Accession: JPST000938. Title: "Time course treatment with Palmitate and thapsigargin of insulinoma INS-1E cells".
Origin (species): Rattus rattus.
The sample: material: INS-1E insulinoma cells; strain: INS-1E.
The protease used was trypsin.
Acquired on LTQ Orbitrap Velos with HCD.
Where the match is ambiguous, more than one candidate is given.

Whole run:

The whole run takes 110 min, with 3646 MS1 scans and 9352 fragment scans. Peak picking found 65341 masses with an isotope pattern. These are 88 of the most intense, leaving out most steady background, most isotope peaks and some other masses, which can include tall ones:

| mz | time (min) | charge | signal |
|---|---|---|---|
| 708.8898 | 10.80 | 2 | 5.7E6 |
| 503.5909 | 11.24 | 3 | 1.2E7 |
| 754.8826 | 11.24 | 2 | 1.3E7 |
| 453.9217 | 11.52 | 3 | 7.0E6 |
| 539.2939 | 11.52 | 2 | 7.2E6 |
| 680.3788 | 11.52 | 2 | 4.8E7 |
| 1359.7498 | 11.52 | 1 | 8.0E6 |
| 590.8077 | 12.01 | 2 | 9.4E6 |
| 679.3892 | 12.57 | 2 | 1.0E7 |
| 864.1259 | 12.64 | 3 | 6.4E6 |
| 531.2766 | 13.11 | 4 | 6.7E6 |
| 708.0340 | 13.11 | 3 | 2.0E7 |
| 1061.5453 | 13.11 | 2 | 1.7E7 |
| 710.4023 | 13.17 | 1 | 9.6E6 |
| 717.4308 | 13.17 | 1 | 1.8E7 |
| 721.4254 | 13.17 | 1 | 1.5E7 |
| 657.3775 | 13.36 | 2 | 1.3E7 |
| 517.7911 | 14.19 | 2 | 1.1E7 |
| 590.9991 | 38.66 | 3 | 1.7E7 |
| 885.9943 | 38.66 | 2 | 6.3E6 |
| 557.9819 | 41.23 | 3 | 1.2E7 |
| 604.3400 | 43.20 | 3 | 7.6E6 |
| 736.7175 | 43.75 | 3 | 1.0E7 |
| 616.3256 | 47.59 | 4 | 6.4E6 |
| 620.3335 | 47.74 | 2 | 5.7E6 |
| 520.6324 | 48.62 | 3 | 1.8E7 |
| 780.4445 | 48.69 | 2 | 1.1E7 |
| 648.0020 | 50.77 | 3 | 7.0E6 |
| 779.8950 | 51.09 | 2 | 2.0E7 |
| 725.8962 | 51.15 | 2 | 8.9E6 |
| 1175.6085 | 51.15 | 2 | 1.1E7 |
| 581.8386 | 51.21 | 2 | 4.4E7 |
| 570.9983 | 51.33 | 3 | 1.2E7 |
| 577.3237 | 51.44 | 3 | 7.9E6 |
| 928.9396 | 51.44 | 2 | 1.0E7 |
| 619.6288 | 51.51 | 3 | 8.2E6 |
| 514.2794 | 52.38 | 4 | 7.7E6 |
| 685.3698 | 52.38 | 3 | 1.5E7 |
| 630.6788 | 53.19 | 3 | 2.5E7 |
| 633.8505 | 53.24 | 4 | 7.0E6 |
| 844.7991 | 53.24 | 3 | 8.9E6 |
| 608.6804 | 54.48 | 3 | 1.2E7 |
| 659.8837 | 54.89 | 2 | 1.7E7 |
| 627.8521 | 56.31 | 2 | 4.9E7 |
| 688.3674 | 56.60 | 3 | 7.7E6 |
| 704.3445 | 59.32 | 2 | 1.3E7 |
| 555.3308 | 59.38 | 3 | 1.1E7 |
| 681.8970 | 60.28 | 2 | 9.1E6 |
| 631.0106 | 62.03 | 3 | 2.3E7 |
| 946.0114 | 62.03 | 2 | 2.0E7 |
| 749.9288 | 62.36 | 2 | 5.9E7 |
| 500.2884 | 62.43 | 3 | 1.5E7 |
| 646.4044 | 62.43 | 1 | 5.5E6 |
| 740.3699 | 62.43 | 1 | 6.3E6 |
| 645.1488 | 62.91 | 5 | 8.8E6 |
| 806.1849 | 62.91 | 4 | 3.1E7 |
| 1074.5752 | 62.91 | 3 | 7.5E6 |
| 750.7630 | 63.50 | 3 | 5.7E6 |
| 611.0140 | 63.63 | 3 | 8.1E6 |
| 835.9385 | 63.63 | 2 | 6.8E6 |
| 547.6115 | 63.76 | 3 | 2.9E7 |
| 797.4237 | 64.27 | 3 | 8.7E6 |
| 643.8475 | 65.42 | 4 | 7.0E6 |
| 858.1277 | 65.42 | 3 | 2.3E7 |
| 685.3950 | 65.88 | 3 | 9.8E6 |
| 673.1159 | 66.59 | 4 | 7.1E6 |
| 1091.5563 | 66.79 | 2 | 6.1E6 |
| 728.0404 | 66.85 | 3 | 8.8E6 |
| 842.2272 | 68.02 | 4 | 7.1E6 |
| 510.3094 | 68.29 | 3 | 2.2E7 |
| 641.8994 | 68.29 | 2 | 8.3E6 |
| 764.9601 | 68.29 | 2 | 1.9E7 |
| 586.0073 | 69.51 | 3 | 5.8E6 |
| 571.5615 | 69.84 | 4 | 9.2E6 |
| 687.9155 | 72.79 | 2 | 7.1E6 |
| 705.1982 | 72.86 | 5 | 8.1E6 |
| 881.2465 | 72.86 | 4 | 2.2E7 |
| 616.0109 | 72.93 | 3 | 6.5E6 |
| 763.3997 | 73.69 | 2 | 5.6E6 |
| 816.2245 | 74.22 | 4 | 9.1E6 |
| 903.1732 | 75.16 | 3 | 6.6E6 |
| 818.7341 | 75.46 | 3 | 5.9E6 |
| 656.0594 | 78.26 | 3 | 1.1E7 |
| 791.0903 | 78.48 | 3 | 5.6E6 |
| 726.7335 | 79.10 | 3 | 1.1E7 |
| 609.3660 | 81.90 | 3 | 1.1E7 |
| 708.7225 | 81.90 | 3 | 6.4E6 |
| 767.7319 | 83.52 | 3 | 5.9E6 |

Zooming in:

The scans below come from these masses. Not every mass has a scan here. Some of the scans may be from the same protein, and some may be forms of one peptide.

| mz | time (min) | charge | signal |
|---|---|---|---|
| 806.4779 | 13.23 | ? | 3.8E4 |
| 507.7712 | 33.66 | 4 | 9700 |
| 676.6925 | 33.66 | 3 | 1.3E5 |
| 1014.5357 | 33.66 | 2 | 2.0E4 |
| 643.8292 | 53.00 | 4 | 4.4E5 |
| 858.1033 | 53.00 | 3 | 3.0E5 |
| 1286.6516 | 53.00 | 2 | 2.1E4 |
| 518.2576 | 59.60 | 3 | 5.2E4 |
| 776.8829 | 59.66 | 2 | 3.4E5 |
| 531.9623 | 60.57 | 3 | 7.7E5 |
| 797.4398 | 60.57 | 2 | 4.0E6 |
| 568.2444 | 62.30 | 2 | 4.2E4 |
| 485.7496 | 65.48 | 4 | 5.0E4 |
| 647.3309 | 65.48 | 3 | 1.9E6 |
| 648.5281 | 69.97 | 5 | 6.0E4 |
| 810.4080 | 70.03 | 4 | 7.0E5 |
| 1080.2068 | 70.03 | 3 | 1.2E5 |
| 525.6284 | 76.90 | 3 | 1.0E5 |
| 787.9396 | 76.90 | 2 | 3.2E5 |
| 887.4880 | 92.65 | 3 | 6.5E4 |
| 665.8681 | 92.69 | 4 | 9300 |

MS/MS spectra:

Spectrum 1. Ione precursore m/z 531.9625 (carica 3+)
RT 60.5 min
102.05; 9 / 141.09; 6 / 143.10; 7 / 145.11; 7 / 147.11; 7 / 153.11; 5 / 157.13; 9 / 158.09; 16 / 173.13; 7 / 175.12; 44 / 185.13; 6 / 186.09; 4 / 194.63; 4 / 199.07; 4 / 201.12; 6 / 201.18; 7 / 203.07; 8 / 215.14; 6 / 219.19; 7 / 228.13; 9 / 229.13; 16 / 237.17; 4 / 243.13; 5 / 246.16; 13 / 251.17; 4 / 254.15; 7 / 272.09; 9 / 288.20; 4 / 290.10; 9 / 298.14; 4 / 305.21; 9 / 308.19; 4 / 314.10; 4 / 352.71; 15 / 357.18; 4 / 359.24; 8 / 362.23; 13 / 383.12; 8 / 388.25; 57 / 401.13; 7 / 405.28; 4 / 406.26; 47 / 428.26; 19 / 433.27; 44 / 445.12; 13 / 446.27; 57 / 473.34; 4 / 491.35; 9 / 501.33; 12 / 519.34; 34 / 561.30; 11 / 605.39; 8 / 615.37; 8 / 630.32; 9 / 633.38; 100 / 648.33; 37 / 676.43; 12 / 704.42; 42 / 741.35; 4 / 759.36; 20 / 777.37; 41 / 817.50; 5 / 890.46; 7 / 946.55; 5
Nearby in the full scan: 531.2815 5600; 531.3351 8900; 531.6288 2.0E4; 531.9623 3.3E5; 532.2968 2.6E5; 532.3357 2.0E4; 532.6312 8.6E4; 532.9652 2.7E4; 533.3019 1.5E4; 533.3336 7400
Peaks accounted for: 102.05 (imm(E)), 157.13 (internal AL-CO), 158.09 (y1-NH3+), 173.13 (internal SL-CO), 175.12 (y1+), 185.13 (internal AL), 186.09 (internal NA), 201.12 (internal SL), 203.07 (internal SD), 215.14 (internal LE-CO), 228.13 (internal LN), 229.13 (y2-NH3+), 243.13 (internal LE), 246.16 (y2+), 272.09 (internal SDS-H2O), 290.10 (internal SDS), 305.21 (cleaved tag), 359.24 (y3+), 406.26 (b1+), 428.26 (y4-H2O+), 446.27 (y4+), 491.35 (a2+), 501.33 (b2-H2O+), 519.34 (b2+), 561.30 (y5+), 605.39 (a3+), 615.37 (b3-H2O+), 630.32 (y6-H2O+), 633.38 (b3+), 648.33 (y6+), 676.43 (a4+), 704.42 (b4+), 759.36 (y7-H2O+), 777.37 (y7+), 817.50 (b5+), 890.46 (y8+), 946.55 (b6+)
Putative peptide: (+304.21)-TLNALESDSLAR [0.99]
Source protein: AP2-associated protein kinase 1 (Aak1, A0A8I6A6D5, Rattus norvegicus)

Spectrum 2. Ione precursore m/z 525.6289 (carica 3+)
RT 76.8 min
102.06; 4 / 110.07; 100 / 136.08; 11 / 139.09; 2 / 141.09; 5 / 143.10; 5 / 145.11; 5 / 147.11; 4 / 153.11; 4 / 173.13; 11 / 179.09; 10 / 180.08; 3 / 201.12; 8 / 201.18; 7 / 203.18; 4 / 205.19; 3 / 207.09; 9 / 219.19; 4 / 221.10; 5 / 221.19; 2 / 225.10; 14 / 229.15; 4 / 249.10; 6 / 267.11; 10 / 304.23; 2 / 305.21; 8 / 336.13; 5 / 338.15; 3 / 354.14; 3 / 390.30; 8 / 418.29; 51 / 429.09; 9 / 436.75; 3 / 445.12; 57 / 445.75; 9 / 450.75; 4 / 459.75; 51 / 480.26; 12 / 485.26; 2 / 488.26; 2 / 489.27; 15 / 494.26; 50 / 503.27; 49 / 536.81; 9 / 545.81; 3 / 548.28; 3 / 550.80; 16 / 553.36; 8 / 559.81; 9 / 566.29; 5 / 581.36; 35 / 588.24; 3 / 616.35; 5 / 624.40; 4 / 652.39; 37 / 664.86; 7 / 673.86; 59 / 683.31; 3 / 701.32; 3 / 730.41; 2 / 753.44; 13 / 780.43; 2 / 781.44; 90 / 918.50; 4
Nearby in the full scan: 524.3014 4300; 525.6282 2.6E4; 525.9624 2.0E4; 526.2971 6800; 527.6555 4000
Peaks accounted for: 102.06 (imm(E)), 110.07 (imm(H)), 136.08 (imm(Y)), 173.13 (internal SL-CO), 201.12 (internal SL), 207.09 (internal HS-H2O), 225.10 (internal HS), 229.15 (y2+), 249.10 (internal EH-H2O), 267.11 (internal EH), 305.21 (cleaved tag), 336.13 (internal EHS-H2O), 338.15 (internal AEH), 354.14 (internal EHS), 390.30 (a1+), 418.29 (b1+), 450.75 (b5-H2O++), 459.75 (b5++), 494.26 (b6-H2O++), 503.27 (b6++), 550.80 (b7-H2O++), 553.36 (a2+), 559.81 (b7++), 581.36 (b2+), 616.35 (b8++), 624.40 (a3+), 652.39 (b3+), 664.86 (b9-H2O++), 673.86 (b9++), 730.41 (b10++), 753.44 (a4+), 781.44 (b4+), 918.50 (b5+)
Putative peptide: (+304.21)-LYAEHSLLDLP [0.99]
Source protein: Ceramide-1-phosphate transfer protein (Cptp, Q5XIS2, Rattus norvegicus)

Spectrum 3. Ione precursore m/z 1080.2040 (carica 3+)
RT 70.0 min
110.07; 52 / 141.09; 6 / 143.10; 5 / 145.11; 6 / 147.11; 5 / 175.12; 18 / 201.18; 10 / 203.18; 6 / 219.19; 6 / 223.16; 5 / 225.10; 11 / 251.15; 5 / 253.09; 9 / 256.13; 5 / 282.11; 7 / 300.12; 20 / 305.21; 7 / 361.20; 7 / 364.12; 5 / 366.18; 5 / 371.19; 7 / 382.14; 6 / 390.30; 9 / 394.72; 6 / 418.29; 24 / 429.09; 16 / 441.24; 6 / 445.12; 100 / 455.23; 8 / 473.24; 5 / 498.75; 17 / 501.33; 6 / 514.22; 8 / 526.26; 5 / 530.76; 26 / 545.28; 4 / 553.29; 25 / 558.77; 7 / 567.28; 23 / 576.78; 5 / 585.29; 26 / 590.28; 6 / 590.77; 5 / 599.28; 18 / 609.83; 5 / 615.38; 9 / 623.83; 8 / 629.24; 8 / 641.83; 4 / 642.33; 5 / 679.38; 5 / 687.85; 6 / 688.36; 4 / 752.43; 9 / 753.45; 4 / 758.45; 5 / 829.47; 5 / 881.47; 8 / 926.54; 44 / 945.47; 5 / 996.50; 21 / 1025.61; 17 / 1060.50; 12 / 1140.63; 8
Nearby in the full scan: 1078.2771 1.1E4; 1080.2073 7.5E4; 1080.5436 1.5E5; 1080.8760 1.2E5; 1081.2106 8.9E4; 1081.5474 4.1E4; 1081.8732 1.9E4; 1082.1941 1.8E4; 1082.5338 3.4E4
Peaks accounted for: 110.07 (imm(H)), 175.12 (y1+), 256.13 (internal PAS), 282.11 (internal PSD-H2O), 300.12 (internal PSD), 305.21 (cleaved tag), 364.12 (internal HED-H2O), 366.18 (internal DHL), 382.14 (internal HED), 390.30 (a1+), 418.29 (b1+), 455.23 (internal PASAQ), 473.24 (b5++), 501.33 (b2-CH4SO+), 514.22 (internal PSDVD), 526.26 (internal PASAQA), 530.76 (b6++), 590.28 (b7-H2O++), 590.77 (b7-NH3++), 599.28 (b7++), 615.38 (b3-CH4SO+), 629.24 (internal PSDVDD), 679.38 (b3+), 752.43 (b4-CH4SO+), 753.45 (b4-CH4SO+ M+1), 758.45 (y7+), 829.47 (y8+), 881.47 (b5-CH4SO+), 926.54 (y9+), 945.47 (b5+), 996.50 (b6-CH4SO+), 1025.61 (y10+), 1060.50 (b6+), 1140.63 (y11+)
Putative peptide: (+304.21)-IM(+15.99)NHEDHLQFPSDVDDVPASAQALIR [0.90]
Source protein: non-specific serine/threonine protein kinase (Cdc42bpg, D3Z837, Rattus norvegicus)

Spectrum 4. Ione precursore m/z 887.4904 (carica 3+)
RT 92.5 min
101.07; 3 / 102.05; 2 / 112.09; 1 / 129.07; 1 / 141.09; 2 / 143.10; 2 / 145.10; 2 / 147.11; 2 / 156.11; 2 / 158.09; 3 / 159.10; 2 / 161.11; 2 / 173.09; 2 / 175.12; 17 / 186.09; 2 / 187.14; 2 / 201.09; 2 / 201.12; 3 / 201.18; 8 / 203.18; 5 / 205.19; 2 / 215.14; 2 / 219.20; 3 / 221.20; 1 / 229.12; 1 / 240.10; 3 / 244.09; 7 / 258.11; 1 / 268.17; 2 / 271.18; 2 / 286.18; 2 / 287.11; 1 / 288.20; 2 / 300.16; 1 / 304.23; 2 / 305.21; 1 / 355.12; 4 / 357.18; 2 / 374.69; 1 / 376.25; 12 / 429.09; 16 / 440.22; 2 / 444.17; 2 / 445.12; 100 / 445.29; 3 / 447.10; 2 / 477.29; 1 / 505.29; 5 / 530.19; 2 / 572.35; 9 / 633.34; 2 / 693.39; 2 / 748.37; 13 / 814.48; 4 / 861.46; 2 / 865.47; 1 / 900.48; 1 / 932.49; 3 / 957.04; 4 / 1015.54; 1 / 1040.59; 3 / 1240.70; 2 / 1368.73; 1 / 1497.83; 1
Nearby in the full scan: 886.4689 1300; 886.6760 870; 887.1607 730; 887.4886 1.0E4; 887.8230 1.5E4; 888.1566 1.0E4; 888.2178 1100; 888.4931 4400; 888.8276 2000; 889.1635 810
Peaks accounted for: 101.07 (imm(Q)), 102.05 (imm(E)), 112.09 (imm(R-NH3)), 158.09 (y1-NH3+), 175.12 (y1+), 268.17 (internal IAT-H2O), 271.18 (y2-NH3+), 286.18 (internal IAT), 288.20 (y2+), 300.16 (internal DIA), 305.21 (cleaved tag), 357.18 (internal QDI), 376.25 (b1+), 477.29 (a2+), 505.29 (b2+), 572.35 (y5+), 633.34 (b3+), 693.39 (y12++), 748.37 (b4+), 814.48 (y7+), 861.46 (b5+), 900.48 (y16++), 932.49 (b6+), 957.04 (y17++), 1015.54 (b7-H2O+), 1040.59 (y9-NH3+), 1240.70 (y11-NH3+), 1368.73 (y12-NH3+), 1497.83 (y13-NH3+)
Putative peptide: (+304.21)-AEQDIATLEQSISRLEGQVLR [0.99]
Source protein: Leucine-rich repeat flightless-interacting protein 2 (Lrrfip2, Q4V7E8, Rattus norvegicus)

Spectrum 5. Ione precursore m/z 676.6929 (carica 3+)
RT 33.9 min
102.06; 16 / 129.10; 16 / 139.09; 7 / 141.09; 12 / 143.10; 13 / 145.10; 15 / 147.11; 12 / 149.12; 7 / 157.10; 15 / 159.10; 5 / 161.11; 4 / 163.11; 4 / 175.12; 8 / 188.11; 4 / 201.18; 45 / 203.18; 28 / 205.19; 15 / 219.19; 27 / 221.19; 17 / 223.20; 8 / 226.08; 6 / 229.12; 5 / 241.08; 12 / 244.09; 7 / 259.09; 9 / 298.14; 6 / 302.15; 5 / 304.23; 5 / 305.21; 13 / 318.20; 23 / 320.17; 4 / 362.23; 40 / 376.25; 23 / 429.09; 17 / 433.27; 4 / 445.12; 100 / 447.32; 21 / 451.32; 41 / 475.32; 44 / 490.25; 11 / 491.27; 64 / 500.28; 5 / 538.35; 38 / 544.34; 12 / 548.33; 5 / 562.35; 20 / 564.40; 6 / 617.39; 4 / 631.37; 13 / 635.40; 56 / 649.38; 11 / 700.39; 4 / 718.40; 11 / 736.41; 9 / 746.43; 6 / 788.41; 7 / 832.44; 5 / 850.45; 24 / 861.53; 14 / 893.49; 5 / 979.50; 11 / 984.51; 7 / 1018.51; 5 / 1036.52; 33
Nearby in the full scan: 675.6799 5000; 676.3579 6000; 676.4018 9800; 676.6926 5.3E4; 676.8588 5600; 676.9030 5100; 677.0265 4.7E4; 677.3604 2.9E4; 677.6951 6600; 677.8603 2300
Peaks accounted for: 102.06 (imm(E)), 129.10 (internal GV-CO), 157.10 (internal GV), 226.08 (internal NE-H2O), 229.12 (internal VE), 241.08 (internal EE-H2O), 244.09 (internal NE), 259.09 (internal EE), 305.21 (cleaved tag), 318.20 (y3++), 362.23 (b1+), 447.32 (a2+), 451.32 (y1+), 475.32 (b2+), 538.35 (y2+), 544.34 (b3-H2O+), 562.35 (b3+), 617.39 (y3-H2O+), 631.37 (b4-H2O+), 635.40 (y3+), 649.38 (b4+), 718.40 (b5-H2O+), 736.41 (b5+), 746.43 (y4-H2O+), 832.44 (b6-H2O+), 850.45 (b6+), 893.49 (y5+), 979.50 (b7+), 1018.51 (b8-H2O+), 1036.52 (b8+)
Putative peptide: (+304.21)-GISSSNEGVEEPSK(+304.21) [0.99]
Source protein: CDKN2A-interacting protein (Cdkn2aip, Q5U2X0, Rattus norvegicus)

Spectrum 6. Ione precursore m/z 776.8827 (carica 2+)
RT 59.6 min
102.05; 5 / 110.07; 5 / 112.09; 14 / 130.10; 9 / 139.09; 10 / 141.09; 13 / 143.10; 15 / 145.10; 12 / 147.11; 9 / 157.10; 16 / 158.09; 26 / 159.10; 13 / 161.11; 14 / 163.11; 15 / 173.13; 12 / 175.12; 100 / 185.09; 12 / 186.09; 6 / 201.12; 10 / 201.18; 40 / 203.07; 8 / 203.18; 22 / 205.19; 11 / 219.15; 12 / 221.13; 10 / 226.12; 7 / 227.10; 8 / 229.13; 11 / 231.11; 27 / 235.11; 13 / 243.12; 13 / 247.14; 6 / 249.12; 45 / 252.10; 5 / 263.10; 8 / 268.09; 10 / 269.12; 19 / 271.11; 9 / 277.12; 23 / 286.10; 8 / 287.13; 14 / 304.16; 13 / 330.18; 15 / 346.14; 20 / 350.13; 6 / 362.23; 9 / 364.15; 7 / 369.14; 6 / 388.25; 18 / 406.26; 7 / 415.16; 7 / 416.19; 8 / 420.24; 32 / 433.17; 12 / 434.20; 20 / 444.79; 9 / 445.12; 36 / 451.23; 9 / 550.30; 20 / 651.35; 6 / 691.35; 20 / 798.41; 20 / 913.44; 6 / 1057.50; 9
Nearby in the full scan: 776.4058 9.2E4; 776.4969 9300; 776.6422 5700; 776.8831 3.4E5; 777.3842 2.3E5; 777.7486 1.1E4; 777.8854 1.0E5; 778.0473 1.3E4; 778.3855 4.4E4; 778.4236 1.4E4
Peaks accounted for: 102.05 (imm(E)), 112.09 (imm(R-NH3)), 158.09 (y1-NH3+), 175.12 (y1+), 287.13 (y2-NH3+), 304.16 (y2+), 346.14 (internal DFT-H2O), 350.13 (internal SDF), 364.15 (internal DFT), 406.26 (b1+), 434.20 (y3-NH3+), 451.23 (y3+), 550.30 (y4+), 651.35 (y5+), 691.35 (b4-CH4SO+), 798.41 (y6+), 913.44 (y7+)
Putative peptide: (+304.21)-TM(+15.99)SDFTVFER [0.99]
Source protein: Meiosis regulator for oocyte development (Mios, D3Z9C0, Rattus norvegicus)

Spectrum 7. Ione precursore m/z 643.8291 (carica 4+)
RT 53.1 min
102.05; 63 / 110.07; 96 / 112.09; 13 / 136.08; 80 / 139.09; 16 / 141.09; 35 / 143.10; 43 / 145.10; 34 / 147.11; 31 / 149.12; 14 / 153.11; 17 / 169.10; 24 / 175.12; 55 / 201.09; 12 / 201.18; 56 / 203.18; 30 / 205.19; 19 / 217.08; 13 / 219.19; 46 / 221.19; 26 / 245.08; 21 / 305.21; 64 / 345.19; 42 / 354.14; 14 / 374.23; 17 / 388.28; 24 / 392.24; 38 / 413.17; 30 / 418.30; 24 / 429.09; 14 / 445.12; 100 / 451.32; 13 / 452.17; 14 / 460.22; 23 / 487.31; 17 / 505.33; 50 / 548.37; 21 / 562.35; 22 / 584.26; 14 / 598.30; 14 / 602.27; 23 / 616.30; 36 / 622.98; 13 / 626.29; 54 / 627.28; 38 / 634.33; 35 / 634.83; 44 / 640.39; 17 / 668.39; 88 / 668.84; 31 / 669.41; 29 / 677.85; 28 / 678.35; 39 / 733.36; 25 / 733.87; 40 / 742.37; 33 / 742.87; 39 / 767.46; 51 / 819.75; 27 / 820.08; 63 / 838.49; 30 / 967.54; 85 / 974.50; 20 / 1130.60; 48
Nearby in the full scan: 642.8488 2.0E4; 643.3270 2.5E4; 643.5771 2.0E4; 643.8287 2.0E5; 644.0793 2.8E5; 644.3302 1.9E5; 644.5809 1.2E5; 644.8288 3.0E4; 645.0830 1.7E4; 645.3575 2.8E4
Peaks accounted for: 102.05 (imm(E)), 110.07 (imm(H)), 136.08 (imm(Y)), 305.21 (cleaved tag), 354.14 (internal HSE), 392.24 (b1+), 413.17 (internal PAED), 487.31 (b2-H2O+), 505.33 (b2+), 548.37 (y2+), 634.33 (b8++), 634.83 (b8++ M+1), 640.39 (a3+), 668.39 (b3+), 668.84 (b9-H2O++), 677.85 (b9++), 678.35 (b9++ M+1), 733.36 (b10-H2O++), 733.87 (b10-H2O++ M+1), 742.37 (b10++), 742.87 (b10++ M+1), 767.46 (b4+), 819.75 (b16+++), 820.08 (b16+++ M+1), 838.49 (b5+), 967.54 (b6+), 974.50 (internal PAEDEK(+304.21)), 1130.60 (b7+)
Putative peptide: (+304.21)-SLYVAEYHSEPAEDEK(+304.21)P [0.99]
Source protein: Probable ATP-dependent RNA helicase DDX6 (Ddx6, D3ZD73, Rattus norvegicus)

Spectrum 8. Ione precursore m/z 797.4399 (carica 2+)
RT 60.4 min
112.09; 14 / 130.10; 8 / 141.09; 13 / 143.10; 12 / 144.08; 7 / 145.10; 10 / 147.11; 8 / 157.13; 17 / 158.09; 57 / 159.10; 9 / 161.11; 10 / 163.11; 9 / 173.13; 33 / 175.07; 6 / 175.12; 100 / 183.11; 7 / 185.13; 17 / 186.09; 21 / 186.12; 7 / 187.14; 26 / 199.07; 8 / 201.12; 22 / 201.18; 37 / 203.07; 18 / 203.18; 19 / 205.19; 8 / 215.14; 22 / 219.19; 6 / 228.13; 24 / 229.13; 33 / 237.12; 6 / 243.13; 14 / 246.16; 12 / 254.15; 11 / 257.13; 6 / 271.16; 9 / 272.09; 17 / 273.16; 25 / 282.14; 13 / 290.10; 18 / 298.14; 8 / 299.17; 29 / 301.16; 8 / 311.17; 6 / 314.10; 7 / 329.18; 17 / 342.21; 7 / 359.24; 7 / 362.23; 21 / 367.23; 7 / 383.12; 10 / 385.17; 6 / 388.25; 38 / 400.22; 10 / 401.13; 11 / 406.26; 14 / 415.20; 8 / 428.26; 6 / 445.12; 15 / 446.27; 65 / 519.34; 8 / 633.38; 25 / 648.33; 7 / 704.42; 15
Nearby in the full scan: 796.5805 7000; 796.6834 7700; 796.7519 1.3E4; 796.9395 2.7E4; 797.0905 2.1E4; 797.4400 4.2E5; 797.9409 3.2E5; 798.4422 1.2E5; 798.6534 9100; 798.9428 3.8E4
The same neutral mass as scan 1, at another charge and at about the same time. Shared peaks include scan 1's b2+, b3+, b4+, y1+, y2+, y3+, y4+ and y6+.
Peaks accounted for: 112.09 (imm(R-NH3)), 158.09 (y1-NH3+), 175.12 (y1+), 229.13 (y2-NH3+), 246.16 (y2+), 272.09 (internal SDS-H2O), 290.10 (internal SDS), 299.17 (internal LNA), 342.21 (y3-NH3+), 359.24 (y3+), 406.26 (b1+), 428.26 (y4-H2O+), 446.27 (y4+), 519.34 (b2+), 633.38 (b3+), 648.33 (y6+), 704.42 (b4+)
Putative peptide: (+304.21)-TLNALESDSLAR [0.99]
Source protein: AP2-associated protein kinase 1 (Aak1, A0A8I6A6D5, Rattus norvegicus)

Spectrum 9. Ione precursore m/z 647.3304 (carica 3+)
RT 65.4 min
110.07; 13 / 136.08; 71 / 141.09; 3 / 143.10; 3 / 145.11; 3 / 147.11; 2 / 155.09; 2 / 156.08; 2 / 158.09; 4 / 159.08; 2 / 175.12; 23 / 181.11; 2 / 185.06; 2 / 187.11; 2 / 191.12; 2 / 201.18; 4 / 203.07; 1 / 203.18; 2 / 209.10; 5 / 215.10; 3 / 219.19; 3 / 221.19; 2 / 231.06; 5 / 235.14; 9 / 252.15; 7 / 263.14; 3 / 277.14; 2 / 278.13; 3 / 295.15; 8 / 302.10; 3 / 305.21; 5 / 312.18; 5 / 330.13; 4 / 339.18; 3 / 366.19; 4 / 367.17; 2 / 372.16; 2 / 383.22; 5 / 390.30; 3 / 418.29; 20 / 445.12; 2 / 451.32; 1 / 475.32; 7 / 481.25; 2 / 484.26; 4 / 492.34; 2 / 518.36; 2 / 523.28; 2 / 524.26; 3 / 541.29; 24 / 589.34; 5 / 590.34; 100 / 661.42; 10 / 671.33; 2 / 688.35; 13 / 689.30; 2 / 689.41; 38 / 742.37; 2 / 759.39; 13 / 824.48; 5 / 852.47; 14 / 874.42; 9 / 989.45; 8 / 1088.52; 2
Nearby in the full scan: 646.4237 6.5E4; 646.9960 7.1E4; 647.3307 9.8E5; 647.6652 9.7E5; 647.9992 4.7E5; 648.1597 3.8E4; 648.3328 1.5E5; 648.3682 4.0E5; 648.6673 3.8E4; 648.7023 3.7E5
Peaks accounted for: 110.07 (imm(H)), 136.08 (imm(Y)), 158.09 (y1-NH3+), 159.08 (internal GT), 175.12 (y1+), 181.11 (internal AH-CO), 187.11 (internal DV-CO), 203.07 (internal N(+0.98)D-CO), 209.10 (internal AH), 215.10 (internal DV), 231.06 (internal N(+0.98)D), 235.14 (internal VY-CO), 263.14 (internal VY), 295.15 (y2-NH3+), 302.10 (internal N(+0.98)DA), 305.21 (cleaved tag), 312.18 (y2+), 330.13 (internal VN(+0.98)D), 366.19 (y3-NH3+), 367.17 (internal GTAH), 383.22 (y3+), 390.30 (a1+), 418.29 (b1+), 475.32 (b2+), 484.26 (y4+), 523.28 (y5-H2O+), 524.26 (y5-NH3+), 541.29 (y5+), 590.34 (b3+), 661.42 (a4+), 671.33 (y6-NH3+), 688.35 (y6+), 689.41 (b4+), 742.37 (y7-NH3+), 759.39 (y7+), 824.48 (a5+), 852.47 (b5+), 874.42 (y8+), 989.45 (y9+), 1088.52 (y10+)
Putative peptide: (+304.21)-LGDVYVN(+0.98)DAFGTAHR [0.99]
Source protein: Phosphoglycerate kinase 1 (Pgk1, P16617, Rattus norvegicus)

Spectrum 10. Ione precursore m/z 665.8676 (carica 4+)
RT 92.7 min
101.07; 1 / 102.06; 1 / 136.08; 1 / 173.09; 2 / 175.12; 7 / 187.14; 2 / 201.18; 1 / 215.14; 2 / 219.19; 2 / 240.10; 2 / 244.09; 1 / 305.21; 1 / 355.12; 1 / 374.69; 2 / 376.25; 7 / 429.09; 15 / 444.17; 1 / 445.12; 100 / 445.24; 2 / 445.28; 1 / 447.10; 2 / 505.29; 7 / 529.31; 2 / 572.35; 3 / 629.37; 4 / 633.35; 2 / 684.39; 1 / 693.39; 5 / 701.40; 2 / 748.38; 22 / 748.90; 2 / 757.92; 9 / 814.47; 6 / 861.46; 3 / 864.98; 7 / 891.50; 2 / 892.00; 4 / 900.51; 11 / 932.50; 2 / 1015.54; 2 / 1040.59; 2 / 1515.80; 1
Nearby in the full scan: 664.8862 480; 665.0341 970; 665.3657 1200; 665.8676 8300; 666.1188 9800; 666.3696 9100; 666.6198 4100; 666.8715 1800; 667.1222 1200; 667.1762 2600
Same neutral mass as scan 4, at another charge and at about the same time. The peaks in common include that scan's b2+, b3+, b4+, b5+, b6+, y1+, y5+ and y12++.
Peaks accounted for: 101.07 (imm(Q)), 102.06 (imm(E)), 173.09 (internal AT), 175.12 (y1+), 187.14 (internal TL-CO), 215.14 (internal TL), 244.09 (internal QD), 376.25 (b1+), 505.29 (b2+), 529.31 (y9++), 572.35 (y5+), 629.37 (y11++), 633.35 (b3+), 693.39 (y12++), 701.40 (y6+), 748.38 (b4+), 757.92 (y13++), 861.46 (b5+), 864.98 (y15++), 891.50 (y16-H2O++), 892.00 (y16-H2O++ M+1), 900.51 (y16++), 932.50 (b6+), 1015.54 (b7-H2O+), 1040.59 (y9-NH3+)
Putative peptide: (+304.21)-AEQDIATLEQSISRLEGQVLR [0.99]
Source protein: Leucine-rich repeat flightless-interacting protein 2 (Lrrfip2, Q4V7E8, Rattus norvegicus)

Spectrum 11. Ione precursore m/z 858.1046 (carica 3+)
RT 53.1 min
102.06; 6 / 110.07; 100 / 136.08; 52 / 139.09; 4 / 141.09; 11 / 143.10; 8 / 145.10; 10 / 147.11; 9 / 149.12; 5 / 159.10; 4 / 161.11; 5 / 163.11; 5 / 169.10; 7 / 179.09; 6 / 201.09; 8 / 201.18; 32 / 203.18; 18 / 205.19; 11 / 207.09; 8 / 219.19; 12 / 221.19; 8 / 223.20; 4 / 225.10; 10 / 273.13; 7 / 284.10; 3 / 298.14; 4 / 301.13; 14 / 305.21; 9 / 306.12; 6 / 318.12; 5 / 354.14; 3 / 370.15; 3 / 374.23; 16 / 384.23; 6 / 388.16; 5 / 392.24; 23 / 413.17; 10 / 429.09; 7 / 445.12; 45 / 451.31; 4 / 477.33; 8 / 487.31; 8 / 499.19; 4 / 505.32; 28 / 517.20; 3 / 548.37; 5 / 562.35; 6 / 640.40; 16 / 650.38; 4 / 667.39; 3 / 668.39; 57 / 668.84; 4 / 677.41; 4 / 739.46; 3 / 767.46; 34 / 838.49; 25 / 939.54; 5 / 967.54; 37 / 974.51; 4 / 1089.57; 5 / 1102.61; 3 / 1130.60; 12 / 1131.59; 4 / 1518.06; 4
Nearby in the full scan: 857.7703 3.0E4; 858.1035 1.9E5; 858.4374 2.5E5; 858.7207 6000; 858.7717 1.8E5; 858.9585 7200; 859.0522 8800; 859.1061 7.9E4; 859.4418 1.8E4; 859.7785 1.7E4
The same neutral mass as scan 7, at another charge and at about the same time. The peaks in common include scan 7's b1+, b2+, b3+, b4+, b5+, b6+, b7+ and y2+.
Peaks accounted for: 102.06 (imm(E)), 110.07 (imm(H)), 136.08 (imm(Y)), 169.10 (internal PA), 201.09 (internal AE), 207.09 (internal HS-H2O), 225.10 (internal HS), 273.13 (internal YH-CO), 298.14 (internal EPA), 301.13 (internal YH), 305.21 (cleaved tag), 354.14 (internal HSE), 370.15 (internal YHS-H2O), 388.16 (internal YHS), 392.24 (b1+), 413.17 (internal PAED), 477.33 (a2+), 487.31 (b2-H2O+), 505.32 (b2+), 517.20 (internal EYHS), 548.37 (y2+), 562.35 (internal EK(+304.21)), 640.40 (a3+), 650.38 (b3-H2O+), 668.39 (b3+), 668.84 (b9-H2O++), 677.41 (y3+), 739.46 (a4+), 767.46 (b4+), 838.49 (b5+), 939.54 (a6+), 967.54 (b6+), 974.51 (y6-H2O+), 1089.57 (y7+), 1102.61 (a7+), 1130.60 (b7+), 1131.59 (b7+ M+1)
Putative peptide: (+304.21)-SLYVAEYHSEPAEDEK(+304.21)P [0.99]
Source protein: Probable ATP-dependent RNA helicase DDX6 (Ddx6, D3ZD73, Rattus norvegicus)

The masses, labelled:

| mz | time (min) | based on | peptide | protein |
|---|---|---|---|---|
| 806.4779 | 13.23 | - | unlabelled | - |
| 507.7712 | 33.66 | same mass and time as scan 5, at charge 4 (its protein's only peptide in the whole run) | (+304.21)-GISSSNEGVEEPSK(+304.21) | Cdkn2aip (rests on one peptide) |
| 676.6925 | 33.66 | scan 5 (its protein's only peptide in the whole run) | (+304.21)-GISSSNEGVEEPSK(+304.21) | Cdkn2aip (rests on one peptide) |
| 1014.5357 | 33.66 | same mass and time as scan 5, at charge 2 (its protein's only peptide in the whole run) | (+304.21)-GISSSNEGVEEPSK(+304.21) | Cdkn2aip (rests on one peptide) |
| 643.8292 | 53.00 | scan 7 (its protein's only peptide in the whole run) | (+304.21)-SLYVAEYHSEPAEDEK(+304.21)P | Ddx6 (rests on one peptide) |
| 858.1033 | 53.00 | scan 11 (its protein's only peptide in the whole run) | (+304.21)-SLYVAEYHSEPAEDEK(+304.21)P | Ddx6 (rests on one peptide) |
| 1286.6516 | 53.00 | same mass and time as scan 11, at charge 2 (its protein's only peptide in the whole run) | (+304.21)-SLYVAEYHSEPAEDEK(+304.21)P | Ddx6 (rests on one peptide) |
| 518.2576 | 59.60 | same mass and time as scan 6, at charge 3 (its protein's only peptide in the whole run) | (+304.21)-TM(+15.99)SDFTVFER | Mios (rests on one peptide) |
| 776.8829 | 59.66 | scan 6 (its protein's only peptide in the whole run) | (+304.21)-TM(+15.99)SDFTVFER | Mios (rests on one peptide) |
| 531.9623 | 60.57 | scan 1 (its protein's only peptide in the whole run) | (+304.21)-TLNALESDSLAR | Aak1 (rests on one peptide) |
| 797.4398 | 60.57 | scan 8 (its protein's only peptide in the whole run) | (+304.21)-TLNALESDSLAR | Aak1 (rests on one peptide) |
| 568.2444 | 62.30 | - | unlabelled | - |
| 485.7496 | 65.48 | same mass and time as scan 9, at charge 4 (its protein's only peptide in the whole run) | (+304.21)-LGDVYVN(+0.98)DAFGTAHR | Pgk1 (rests on one peptide) |
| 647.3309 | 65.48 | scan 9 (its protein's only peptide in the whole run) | (+304.21)-LGDVYVN(+0.98)DAFGTAHR | Pgk1 (rests on one peptide) |
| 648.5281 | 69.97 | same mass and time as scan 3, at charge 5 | (+304.21)-IM(+15.99)NHEDHLQFPSDVDDVPASAQALIR | Cdc42bpg |
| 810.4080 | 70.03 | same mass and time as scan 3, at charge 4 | (+304.21)-IM(+15.99)NHEDHLQFPSDVDDVPASAQALIR | Cdc42bpg |
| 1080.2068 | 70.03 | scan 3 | (+304.21)-IM(+15.99)NHEDHLQFPSDVDDVPASAQALIR | Cdc42bpg |
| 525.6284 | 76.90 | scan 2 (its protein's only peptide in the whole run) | (+304.21)-LYAEHSLLDLP | Cptp (rests on one peptide) |
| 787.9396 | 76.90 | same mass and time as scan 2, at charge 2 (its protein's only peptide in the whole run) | (+304.21)-LYAEHSLLDLP | Cptp (rests on one peptide) |
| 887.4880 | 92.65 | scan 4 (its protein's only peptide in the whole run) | (+304.21)-AEQDIATLEQSISRLEGQVLR | Lrrfip2 (rests on one peptide) |
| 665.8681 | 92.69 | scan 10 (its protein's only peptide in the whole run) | (+304.21)-AEQDIATLEQSISRLEGQVLR | Lrrfip2 (rests on one peptide) |